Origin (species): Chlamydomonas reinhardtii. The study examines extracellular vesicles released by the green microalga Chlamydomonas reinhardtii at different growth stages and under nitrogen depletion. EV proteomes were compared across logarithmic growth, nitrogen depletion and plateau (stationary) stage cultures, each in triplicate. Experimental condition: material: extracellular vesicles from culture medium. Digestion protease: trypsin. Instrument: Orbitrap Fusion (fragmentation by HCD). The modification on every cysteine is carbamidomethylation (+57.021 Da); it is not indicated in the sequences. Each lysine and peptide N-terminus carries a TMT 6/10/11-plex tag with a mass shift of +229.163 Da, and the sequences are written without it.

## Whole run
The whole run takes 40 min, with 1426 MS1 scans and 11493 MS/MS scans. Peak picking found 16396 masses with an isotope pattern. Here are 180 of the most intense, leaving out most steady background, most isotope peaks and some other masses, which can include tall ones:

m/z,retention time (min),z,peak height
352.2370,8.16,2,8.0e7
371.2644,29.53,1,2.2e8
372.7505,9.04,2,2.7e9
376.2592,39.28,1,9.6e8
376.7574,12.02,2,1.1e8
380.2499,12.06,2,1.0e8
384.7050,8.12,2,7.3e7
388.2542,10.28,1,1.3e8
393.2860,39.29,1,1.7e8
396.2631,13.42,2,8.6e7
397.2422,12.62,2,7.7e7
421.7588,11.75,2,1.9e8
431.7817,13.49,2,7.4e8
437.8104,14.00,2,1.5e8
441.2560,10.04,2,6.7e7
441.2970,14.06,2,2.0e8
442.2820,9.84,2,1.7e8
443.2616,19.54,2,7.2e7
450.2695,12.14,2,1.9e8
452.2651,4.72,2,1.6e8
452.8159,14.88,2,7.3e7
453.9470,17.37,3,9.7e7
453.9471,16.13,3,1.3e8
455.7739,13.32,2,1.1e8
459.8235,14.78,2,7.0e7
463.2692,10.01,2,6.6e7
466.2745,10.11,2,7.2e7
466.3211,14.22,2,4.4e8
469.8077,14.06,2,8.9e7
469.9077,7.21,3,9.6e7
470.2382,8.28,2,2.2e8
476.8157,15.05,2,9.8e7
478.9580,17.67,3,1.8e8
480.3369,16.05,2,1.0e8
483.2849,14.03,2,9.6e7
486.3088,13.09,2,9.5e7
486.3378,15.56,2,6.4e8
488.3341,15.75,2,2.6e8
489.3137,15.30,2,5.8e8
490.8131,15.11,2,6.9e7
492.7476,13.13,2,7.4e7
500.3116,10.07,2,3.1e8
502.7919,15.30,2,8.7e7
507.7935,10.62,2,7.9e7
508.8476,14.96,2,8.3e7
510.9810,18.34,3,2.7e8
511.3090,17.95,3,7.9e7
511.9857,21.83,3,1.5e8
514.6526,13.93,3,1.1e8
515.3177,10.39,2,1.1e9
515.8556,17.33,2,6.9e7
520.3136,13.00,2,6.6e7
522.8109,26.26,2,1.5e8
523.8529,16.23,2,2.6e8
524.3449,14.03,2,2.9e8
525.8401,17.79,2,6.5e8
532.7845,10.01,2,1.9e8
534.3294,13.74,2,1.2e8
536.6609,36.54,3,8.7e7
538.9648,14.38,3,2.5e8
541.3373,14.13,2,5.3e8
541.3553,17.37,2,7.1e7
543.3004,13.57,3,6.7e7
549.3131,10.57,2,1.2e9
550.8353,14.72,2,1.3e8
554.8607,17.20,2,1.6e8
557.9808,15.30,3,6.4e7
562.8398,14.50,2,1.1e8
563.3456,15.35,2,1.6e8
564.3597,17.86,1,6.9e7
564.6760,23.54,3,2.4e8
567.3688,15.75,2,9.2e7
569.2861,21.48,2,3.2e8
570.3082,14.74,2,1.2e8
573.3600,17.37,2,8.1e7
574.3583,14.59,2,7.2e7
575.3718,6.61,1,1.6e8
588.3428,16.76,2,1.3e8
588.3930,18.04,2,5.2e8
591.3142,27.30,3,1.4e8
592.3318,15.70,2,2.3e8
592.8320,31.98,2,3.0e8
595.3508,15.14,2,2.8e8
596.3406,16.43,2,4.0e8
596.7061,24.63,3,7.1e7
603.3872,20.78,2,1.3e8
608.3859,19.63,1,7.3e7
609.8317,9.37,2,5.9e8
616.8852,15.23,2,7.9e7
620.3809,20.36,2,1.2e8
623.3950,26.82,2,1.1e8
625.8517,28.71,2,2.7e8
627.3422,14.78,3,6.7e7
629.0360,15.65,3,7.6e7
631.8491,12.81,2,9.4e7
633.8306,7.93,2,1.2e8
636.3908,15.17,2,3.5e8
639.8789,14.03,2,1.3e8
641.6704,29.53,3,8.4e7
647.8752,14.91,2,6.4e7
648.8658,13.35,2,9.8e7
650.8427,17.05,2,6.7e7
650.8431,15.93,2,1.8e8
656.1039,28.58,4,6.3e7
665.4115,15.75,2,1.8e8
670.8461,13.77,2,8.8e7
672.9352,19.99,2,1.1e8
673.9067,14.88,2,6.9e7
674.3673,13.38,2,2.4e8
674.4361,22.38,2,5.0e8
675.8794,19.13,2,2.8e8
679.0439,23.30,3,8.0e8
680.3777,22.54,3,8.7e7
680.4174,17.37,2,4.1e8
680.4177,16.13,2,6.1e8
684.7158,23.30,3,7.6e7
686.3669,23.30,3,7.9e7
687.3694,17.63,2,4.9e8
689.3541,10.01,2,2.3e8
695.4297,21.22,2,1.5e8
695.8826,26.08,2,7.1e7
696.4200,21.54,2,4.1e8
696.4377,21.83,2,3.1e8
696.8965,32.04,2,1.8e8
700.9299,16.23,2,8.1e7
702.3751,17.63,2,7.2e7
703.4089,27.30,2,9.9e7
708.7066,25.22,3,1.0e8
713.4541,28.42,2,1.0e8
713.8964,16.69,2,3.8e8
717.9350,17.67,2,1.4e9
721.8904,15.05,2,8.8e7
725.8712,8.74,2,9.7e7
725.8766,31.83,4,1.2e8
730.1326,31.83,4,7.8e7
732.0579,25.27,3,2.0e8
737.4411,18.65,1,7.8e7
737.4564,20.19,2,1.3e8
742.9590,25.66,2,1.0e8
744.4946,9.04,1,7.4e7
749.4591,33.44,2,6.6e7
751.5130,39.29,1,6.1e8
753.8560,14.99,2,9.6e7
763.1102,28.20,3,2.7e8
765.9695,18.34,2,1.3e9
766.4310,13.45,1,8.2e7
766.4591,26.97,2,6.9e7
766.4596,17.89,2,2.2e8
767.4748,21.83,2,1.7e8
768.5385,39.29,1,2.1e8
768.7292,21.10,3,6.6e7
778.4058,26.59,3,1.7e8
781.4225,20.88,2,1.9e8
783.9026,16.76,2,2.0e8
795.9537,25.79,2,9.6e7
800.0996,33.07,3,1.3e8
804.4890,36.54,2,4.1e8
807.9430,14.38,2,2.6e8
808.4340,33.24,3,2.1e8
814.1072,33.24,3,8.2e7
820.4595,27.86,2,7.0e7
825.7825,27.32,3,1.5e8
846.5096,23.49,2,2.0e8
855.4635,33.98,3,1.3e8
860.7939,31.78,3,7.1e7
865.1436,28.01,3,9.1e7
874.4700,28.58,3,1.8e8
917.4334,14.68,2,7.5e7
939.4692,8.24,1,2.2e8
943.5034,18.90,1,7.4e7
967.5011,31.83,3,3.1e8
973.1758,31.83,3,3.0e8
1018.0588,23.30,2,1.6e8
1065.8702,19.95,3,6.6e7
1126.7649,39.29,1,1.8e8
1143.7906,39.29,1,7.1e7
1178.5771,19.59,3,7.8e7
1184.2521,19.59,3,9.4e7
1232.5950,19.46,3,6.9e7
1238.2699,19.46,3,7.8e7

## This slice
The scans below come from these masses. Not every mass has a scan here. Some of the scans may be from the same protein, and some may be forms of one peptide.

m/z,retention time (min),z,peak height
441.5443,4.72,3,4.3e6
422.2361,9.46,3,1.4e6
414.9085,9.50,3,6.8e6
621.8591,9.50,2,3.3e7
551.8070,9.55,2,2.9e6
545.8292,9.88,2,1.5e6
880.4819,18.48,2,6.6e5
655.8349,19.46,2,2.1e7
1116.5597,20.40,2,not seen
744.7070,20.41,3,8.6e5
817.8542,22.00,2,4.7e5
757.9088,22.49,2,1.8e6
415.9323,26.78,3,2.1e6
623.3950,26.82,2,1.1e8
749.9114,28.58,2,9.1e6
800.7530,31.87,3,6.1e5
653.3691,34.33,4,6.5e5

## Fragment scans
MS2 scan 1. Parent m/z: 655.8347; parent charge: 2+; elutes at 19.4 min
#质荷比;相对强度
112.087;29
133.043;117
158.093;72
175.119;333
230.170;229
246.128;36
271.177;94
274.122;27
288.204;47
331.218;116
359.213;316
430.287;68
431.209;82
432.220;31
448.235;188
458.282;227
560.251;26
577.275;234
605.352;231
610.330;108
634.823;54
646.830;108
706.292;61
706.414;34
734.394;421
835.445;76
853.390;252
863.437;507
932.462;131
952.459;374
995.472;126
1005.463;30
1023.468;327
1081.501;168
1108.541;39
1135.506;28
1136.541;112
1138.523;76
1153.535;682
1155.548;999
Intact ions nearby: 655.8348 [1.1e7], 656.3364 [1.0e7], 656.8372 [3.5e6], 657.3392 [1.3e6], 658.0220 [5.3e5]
Peptide: EVFEECLR, probability 0.99
Source protein: Polycystin cation channel PKD1/PKD2 domain-containing protein (CHLRE_17g715300v5, A0A2K3CPX6)
Annotation: b5 (863.437), b4 (734.394), y7 (952.459), y1 (175.119), b6 (1023.468), b1 (359.213), y6 (853.390), y4 (577.275), b3 (605.352), whole tag (230.170), b2 (458.282), y3 (448.235), a6 (995.472), immonium C(cam) (133.043), a1 (331.218), parent-H2O(2+) (646.830), y2-NH3 (271.177), y3-NH3 (431.209), a5 (835.445), y1-NH3 (158.093), a2 (430.287), y2 (288.204), int CL-CO (246.128), b6-H2O (1005.463), immonium R-NH3 (112.087), int CL (274.122), y4-NH3 (560.251)

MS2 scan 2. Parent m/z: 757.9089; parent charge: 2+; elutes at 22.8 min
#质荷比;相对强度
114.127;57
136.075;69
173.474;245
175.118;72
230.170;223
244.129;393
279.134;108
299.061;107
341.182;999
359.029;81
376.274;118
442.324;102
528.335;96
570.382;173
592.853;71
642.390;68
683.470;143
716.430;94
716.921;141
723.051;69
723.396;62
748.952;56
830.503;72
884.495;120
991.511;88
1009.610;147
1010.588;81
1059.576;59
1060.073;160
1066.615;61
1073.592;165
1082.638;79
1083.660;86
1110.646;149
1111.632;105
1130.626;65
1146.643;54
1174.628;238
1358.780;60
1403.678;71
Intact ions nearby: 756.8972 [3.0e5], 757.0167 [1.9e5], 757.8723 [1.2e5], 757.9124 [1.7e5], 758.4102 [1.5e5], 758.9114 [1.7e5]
Peptide: LVQLM(+15.99)NETPPQ, probability 0.99
Source protein: Polycystin cation channel PKD1/PKD2 domain-containing protein (CHLRE_17g715300v5, A0A2K3CPX6)
Annotation: y3 (341.182), y2 (244.129), b8 (1174.628), whole tag (230.170), b3 (570.382), b7 (1073.592), b4 (683.470), b2 (442.324), b5 (830.503), a8 (1146.643)

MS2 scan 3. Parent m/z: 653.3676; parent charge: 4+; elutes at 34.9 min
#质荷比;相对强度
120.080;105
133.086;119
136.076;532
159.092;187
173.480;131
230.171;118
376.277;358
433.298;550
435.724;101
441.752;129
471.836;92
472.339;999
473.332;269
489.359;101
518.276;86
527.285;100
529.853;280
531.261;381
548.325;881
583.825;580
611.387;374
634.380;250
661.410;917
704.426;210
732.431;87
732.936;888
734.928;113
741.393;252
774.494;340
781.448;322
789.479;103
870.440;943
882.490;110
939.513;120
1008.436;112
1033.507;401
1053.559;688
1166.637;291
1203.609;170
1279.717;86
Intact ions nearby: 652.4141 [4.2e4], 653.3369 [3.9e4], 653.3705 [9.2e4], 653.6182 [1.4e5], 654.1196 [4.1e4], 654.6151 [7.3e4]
Peptide: DGEPLEYLGWYDPLKK, probability 0.99
Source protein: 30S ribosomal protein S16, chloroplastic (CHLRE_12g494450v5, A8JDN8)
Annotation: y4(2+) (472.339), b6 (870.440), y8(2+) (732.936), immonium Y (136.076), b7 (1033.507), b3 (531.261), y6(2+) (611.387), y1 (376.277), y5(2+) (529.853), b5 (741.393), y7(2+) (704.426), immonium W (159.092), b9 (1203.609), whole tag (230.171), y9(2+) (789.479)

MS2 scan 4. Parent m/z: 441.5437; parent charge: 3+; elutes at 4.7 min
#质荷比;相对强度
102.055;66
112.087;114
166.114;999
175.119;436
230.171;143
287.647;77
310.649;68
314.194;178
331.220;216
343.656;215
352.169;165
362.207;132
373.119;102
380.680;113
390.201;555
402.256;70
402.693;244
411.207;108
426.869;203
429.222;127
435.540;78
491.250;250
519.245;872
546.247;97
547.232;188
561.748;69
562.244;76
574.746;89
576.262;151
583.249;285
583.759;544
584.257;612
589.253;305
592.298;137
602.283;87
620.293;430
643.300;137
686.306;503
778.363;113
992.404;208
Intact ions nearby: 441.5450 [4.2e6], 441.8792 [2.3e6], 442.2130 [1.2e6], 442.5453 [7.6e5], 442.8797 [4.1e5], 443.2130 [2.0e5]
Peptide: CETPCDRR, probability 0.99
Source protein: Polycystin cation channel PKD1/PKD2 domain-containing protein (CHLRE_17g715300v5, A0A2K3CPX6)
Annotation: y2(2+) (166.114), b2 (519.245), b1 (390.201), y5-NH3 (686.306), y1 (175.119), b3 (620.293), y4-NH3 (589.253), a2 (491.250), y6(2+) (402.693), y2 (331.220), y5-NH3(2+) (343.656), b6 (992.404), y2-NH3 (314.194), y5(2+) (352.169), whole tag (230.171), a3 (592.298), a1 (362.207), y3-NH3 (429.222), immonium R-NH3 (112.087), int PCD (373.119), b3-H2O (602.283), parent-H2O(3+) (435.540), immonium E (102.055)

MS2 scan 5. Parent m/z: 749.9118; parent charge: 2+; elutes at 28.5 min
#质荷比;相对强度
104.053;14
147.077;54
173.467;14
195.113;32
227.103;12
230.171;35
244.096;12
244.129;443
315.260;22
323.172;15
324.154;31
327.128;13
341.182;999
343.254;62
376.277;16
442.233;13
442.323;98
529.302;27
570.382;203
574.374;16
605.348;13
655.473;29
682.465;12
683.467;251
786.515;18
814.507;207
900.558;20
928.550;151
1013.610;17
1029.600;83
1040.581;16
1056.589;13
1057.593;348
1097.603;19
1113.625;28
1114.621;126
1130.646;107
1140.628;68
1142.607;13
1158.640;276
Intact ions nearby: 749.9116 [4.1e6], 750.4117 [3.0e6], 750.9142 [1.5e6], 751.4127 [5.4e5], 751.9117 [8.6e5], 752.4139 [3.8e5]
Relative to scan 2, this peptide measures about 15.99 Da lighter. Shared peaks include that scan's b2, b3, b4, y2 and y3. Moved by the same mass: that scan's b5 to 814.507, b7 to 1057.593, b8 to 1158.640.
Peptide: LVQLMNETPPQ, probability 0.99
Source protein: Polycystin cation channel PKD1/PKD2 domain-containing protein (CHLRE_17g715300v5, A0A2K3CPX6)
Annotation: y3 (341.182), y2 (244.129), b7 (1057.593), b8 (1158.640), b4 (683.467), b5 (814.507), b3 (570.382), b6 (928.550), a8 (1130.646), b2 (442.323), a7 (1029.600), b8-H2O (1140.628), b1 (343.254), y1 (147.077), whole tag (230.171), int PP (195.113), y3-NH3 (324.154), a4 (655.473), a1 (315.260), a6 (900.558), a5 (786.515), y3-H2O (323.172), immonium M (104.053), y4 (442.233), y2-NH3 (227.103)

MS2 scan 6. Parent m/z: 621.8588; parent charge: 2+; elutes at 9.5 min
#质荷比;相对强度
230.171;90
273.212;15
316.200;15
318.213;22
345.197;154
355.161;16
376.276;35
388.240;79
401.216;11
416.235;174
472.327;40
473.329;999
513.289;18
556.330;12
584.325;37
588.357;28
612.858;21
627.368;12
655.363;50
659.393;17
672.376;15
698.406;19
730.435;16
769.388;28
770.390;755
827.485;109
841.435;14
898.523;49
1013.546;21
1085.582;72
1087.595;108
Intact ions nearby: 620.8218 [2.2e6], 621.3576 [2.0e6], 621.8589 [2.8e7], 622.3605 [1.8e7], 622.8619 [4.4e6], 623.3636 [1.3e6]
Peptide: DAPAADPK, probability 0.99
Source protein: Polycystin cation channel PKD1/PKD2 domain-containing protein (CHLRE_17g715300v5, A0A2K3CPX6)
Annotation: y2 (473.329), b6 (770.390), b2 (416.235), b1 (345.197), y6 (827.485), whole tag (230.171), a2 (388.240), b5 (655.363), y7 (898.523), b4 (584.325), y1 (376.276), y3 (588.357), parent-H2O(2+) (612.858), b3 (513.289), y4 (659.393), y5 (730.435), int PAAD (355.161), a5 (627.368), a4 (556.330)

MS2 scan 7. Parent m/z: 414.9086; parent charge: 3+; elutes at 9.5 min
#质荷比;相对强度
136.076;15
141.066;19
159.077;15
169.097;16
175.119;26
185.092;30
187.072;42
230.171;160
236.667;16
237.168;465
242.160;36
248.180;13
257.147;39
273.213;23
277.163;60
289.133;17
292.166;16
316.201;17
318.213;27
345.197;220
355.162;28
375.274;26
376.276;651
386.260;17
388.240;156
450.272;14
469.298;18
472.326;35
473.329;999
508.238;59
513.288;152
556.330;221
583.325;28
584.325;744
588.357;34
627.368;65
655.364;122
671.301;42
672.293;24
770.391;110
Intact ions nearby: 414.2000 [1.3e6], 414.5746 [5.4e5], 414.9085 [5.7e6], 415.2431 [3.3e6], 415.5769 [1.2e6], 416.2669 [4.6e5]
The same neutral mass as scan 6, in a different charge state and at about the same time. Shared peaks include scan 6's b1, b3, b4, b5, b6, y1, y2 and y3.
Peptide: DAPAADPK, probability 0.99
Source protein: Polycystin cation channel PKD1/PKD2 domain-containing protein (CHLRE_17g715300v5, A0A2K3CPX6)
Annotation: y2 (473.329), b4 (584.325), y1 (376.276), y2(2+) (237.168), a4 (556.330), b1 (345.197), whole tag (230.171), a2 (388.240), b3 (513.288), b5 (655.364), b6 (770.391), a5 (627.368), int AD (187.072), y3 (588.357), int PAAD (355.162), int AP (169.097), int AD-CO (159.077)

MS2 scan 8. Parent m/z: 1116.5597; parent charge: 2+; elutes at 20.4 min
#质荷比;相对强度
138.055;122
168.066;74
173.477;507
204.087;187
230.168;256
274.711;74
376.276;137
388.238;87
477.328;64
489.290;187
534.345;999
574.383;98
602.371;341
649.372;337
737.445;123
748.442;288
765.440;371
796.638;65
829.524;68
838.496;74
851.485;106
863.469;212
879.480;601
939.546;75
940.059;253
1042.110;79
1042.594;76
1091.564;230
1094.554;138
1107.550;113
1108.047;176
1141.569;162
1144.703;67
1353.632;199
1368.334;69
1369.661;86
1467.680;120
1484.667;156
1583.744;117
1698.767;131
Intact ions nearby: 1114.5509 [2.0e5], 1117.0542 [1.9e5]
Peptide: GTTLYNPDYDDVN(+0.98)GTK, probability 0.99
Source protein: Polycystin cation channel PKD1/PKD2 domain-containing protein (CHLRE_17g715300v5, A0A2K3CPX6)
Annotation: y3 (534.345), b6 (879.480), b5 (765.440), b4 (602.371), y4 (649.372), y5 (748.442), whole tag (230.168), b8 (1091.564), y6 (863.469), y10 (1353.632), b3 (489.290), parent-NH3(2+) (1108.047), y8 (1141.569), b11 (1484.667), y1 (376.276), b13 (1698.767), a5 (737.445), y11 (1467.680), b12 (1583.744), parent-H2O(2+) (1107.550), a6 (851.485), b2 (388.238), b10 (1369.661), y2 (477.328)

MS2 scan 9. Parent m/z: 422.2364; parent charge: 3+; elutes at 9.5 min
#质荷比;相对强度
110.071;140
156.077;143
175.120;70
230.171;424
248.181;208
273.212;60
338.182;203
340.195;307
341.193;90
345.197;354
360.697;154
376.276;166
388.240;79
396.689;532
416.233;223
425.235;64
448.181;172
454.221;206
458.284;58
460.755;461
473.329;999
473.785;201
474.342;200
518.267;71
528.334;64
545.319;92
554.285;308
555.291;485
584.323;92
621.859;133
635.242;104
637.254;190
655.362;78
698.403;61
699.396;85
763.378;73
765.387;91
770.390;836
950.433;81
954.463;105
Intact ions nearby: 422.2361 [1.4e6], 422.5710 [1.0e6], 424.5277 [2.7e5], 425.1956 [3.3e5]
Against scan 7, the neutral mass is about 21.98 Da heavier. Shared peaks include scan 7's b1, b4, b5, y1 and y2.
Peptide: DAPAADPK + a sodium ion in place of a proton (+21.982 Da) (site open), probability 0.90
Source protein: Polycystin cation channel PKD1/PKD2 domain-containing protein (CHLRE_17g715300v5, A0A2K3CPX6)
Annotation: y2 (473.329), y7(2+) (460.755), whole tag (230.171), b1 (345.197), b2 (416.233), y1 (376.276), b4 (584.323), y4(2+) (341.193), a2 (388.240), b5 (655.362), y6(2+) (425.235)

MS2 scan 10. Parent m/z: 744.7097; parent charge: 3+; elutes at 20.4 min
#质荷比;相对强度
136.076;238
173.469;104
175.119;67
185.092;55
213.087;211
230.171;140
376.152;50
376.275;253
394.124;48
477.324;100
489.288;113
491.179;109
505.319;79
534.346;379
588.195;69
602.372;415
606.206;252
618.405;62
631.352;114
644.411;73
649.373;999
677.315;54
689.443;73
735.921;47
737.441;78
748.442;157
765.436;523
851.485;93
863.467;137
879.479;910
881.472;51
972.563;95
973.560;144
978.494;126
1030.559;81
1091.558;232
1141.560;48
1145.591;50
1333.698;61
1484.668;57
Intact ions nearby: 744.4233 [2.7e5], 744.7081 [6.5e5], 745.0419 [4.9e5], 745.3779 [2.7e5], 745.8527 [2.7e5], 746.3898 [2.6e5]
The same neutral mass as scan 8, at another charge and at about the same time. The peaks in common include that scan's b11, y1, y2, y3, y4, y5, y6 and y8.
Peptide: GTTLYNPDYDDVN(+0.98)GTK, probability 0.99
Source protein: Polycystin cation channel PKD1/PKD2 domain-containing protein (CHLRE_17g715300v5, A0A2K3CPX6)
Annotation: y4 (649.373), b6 (879.479), b5 (765.436), b4 (602.372), y3 (534.346), y1 (376.275), int PDYDD (606.206), immonium Y (136.076), b8 (1091.558), int PD (213.087), y5 (748.442), whole tag (230.171), y6 (863.467), y7 (978.494), b3 (489.288), int PDYD (491.179), y2 (477.324), a6 (851.485), a5 (737.441), b11 (1484.668), int PD-CO (185.092), int PDY (376.152), int DYD (394.124), y8 (1141.560)

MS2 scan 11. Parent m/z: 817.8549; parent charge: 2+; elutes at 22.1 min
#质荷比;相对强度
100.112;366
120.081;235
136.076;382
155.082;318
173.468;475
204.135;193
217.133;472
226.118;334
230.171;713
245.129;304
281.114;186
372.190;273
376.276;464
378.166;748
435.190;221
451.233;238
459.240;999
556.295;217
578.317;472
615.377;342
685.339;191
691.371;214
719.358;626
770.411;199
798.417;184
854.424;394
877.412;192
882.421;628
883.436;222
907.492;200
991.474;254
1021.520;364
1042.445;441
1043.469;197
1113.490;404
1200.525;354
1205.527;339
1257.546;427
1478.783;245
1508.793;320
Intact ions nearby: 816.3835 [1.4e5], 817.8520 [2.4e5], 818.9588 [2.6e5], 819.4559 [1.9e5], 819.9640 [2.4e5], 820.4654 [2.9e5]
Peptide: NDPYYCASGPFD, probability 0.99
Source protein: Polycystin cation channel PKD1/PKD2 domain-containing protein (CHLRE_17g715300v5, A0A2K3CPX6)
Annotation: b2 (459.240), y3 (378.166), whole tag (230.171), b5 (882.421), b4 (719.358), int PF-CO (217.133), b6 (1042.445), b9 (1257.546), b7 (1113.490), a5 (854.424), immonium Y (136.076), b8 (1200.525), int GP (155.082), int PF (245.129), immonium F (120.081), y4 (435.190), b3 (556.295), y2 (281.114)

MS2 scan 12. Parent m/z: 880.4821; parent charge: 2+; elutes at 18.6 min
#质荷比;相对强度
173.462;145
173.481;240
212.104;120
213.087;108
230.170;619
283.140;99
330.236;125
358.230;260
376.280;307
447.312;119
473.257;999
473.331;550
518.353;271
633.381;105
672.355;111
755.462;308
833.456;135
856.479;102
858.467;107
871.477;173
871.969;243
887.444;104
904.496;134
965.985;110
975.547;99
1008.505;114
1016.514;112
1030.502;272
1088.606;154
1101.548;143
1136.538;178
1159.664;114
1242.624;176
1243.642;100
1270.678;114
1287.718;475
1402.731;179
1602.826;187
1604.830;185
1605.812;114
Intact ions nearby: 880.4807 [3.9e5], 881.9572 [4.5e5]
Peptide: QN(+0.98)QALAAAEDAAK, probability 0.99
Source protein: Polycystin cation channel PKD1/PKD2 domain-containing protein (CHLRE_17g715300v5, A0A2K3CPX6)
Annotation: b2 (473.257), whole tag (230.170), y11 (1287.718), y1 (376.280), y3 (518.353), b1 (358.230), parent-NH3(2+) (871.969), y12 (1402.731), b10 (1242.624), parent-H2O(2+) (871.477), y9 (1088.606), y6 (833.456), y7 (904.496), a1 (330.236), y2 (447.312), y11-NH3 (1270.678), y10 (1159.664), b4 (672.355), y4 (633.381), b6 (856.479), y8 (975.547)

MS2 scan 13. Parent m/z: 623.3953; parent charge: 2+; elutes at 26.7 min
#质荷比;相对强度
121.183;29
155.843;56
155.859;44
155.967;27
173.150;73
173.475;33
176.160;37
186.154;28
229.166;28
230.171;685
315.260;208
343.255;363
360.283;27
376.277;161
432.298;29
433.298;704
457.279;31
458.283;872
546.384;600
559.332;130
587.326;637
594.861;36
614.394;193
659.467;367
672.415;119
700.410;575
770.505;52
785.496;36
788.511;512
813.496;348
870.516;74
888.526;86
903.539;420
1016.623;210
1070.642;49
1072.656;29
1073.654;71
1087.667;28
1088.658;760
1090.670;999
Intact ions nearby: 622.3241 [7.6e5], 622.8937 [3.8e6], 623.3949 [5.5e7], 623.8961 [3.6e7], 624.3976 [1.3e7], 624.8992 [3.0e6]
Peptide: LDEIIGK, probability 0.99
Source protein: Polycystin cation channel PKD1/PKD2 domain-containing protein (CHLRE_17g715300v5, A0A2K3CPX6)
Annotation: b2 (458.283), y2 (433.298), whole tag (230.171), b3 (587.326), y3 (546.384), b4 (700.410), y5 (788.511), y6 (903.539), y4 (659.467), b1 (343.255), b5 (813.496), a1 (315.260), parent-H2O(2+) (614.394), y1 (376.277), a3 (559.332), a4 (672.415), b6 (870.516), y5-H2O (770.505), a5 (785.496)

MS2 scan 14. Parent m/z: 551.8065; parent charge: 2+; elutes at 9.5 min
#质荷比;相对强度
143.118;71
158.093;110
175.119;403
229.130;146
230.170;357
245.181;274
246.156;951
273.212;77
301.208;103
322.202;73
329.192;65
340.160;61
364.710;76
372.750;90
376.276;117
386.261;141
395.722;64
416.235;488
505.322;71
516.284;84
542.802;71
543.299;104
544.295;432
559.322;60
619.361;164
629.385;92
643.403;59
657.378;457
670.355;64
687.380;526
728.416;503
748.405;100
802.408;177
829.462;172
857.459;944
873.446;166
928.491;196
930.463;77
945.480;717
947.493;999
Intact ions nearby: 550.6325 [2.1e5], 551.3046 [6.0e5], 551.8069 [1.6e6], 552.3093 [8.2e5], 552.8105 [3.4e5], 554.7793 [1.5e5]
Peptide: AN(+0.98)QLAEAR, probability 0.99
Source protein: Polycystin cation channel PKD1/PKD2 domain-containing protein (CHLRE_17g715300v5, A0A2K3CPX6)
Annotation: y2 (246.156), b6 (857.459), y6 (687.380), b5 (728.416), b2 (416.235), b4 (657.378), b3 (544.295), y1 (175.119), whole tag (230.170), b7 (928.491), y7 (802.408), a6 (829.462), y2-NH3 (229.130), y1-NH3 (158.093), parent-NH3(2+) (543.299), b1 (301.208), a4 (629.385), a1 (273.212), parent-H2O(2+) (542.802), y6-NH3 (670.355), y5 (559.322)

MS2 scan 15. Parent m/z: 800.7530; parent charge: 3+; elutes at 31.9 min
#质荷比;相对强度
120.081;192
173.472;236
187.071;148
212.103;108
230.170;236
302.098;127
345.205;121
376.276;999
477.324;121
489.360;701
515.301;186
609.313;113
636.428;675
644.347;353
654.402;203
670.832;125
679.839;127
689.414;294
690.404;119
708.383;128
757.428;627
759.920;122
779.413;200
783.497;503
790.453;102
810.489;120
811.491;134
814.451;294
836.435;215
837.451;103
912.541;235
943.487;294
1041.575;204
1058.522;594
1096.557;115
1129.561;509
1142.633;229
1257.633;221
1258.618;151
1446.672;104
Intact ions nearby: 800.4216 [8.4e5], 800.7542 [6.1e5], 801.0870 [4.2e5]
Peptide: AVDELGEDAQTEEFFIK isolated at M+1, probability 0.99
Source protein: Crooked neck protein (CHLRE_14g621000v5, A0A2K3CXZ4)
Annotation: y1 (376.276), y2 (489.360), y3 (636.428), b5 (757.428), b8 (1058.522), b9 (1129.561), y4 (783.497), b4 (644.347), b6 (814.451), b7 (943.487), whole tag (230.170), y5 (912.541), y7 (1142.633), y6 (1041.575), immonium F (120.081), b3 (515.301), int GE (187.071), int GED (302.098)

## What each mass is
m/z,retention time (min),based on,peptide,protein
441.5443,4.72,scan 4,CETPCDRR,Polycystin cation channel PKD1/PKD2 domain-containing protein (A0A2K3CPX6)
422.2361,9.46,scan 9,"DAPAADPK, carrying a sodium ion in place of a proton (+21.982 Da) at an undetermined site",Polycystin cation channel PKD1/PKD2 domain-containing protein (A0A2K3CPX6)
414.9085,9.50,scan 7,DAPAADPK,Polycystin cation channel PKD1/PKD2 domain-containing protein (A0A2K3CPX6)
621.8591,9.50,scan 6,DAPAADPK,Polycystin cation channel PKD1/PKD2 domain-containing protein (A0A2K3CPX6)
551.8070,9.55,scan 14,AN(+0.98)QLAEAR,Polycystin cation channel PKD1/PKD2 domain-containing protein (A0A2K3CPX6)
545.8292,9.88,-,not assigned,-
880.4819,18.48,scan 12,QN(+0.98)QALAAAEDAAK,Polycystin cation channel PKD1/PKD2 domain-containing protein (A0A2K3CPX6)
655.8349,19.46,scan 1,EVFEECLR,Polycystin cation channel PKD1/PKD2 domain-containing protein (A0A2K3CPX6)
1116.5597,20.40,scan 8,GTTLYNPDYDDVN(+0.98)GTK,Polycystin cation channel PKD1/PKD2 domain-containing protein (A0A2K3CPX6)
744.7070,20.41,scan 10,GTTLYNPDYDDVN(+0.98)GTK,Polycystin cation channel PKD1/PKD2 domain-containing protein (A0A2K3CPX6)
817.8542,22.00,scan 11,NDPYYCASGPFD,Polycystin cation channel PKD1/PKD2 domain-containing protein (A0A2K3CPX6)
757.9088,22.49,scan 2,LVQLM(+15.99)NETPPQ,Polycystin cation channel PKD1/PKD2 domain-containing protein (A0A2K3CPX6)
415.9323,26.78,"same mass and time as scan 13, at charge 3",LDEIIGK,Polycystin cation channel PKD1/PKD2 domain-containing protein (A0A2K3CPX6)
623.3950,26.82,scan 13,LDEIIGK,Polycystin cation channel PKD1/PKD2 domain-containing protein (A0A2K3CPX6)
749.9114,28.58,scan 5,LVQLMNETPPQ,Polycystin cation channel PKD1/PKD2 domain-containing protein (A0A2K3CPX6)
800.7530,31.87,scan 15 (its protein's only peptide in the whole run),AVDELGEDAQTEEFFIK isolated at M+1,Crooked neck protein (A0A2K3CXZ4) (rests on one peptide)
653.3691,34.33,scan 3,DGEPLEYLGWYDPLKK,"30S ribosomal protein S16, chloroplastic (A8JDN8)"

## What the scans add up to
- Scans 1, 2, 4, 5, 6, 7, 8, 9, 10, 11, 12, 13 and 14: 9 peptides of Polycystin cation channel PKD1/PKD2 domain-containing protein (CHLRE_17g715300v5, A0A2K3CPX6). These scans cover residues 367-378, 688-695, 808-815, 843-862, 1011-1026, 1496-1511 and 1634-1644 of its 1644 residues.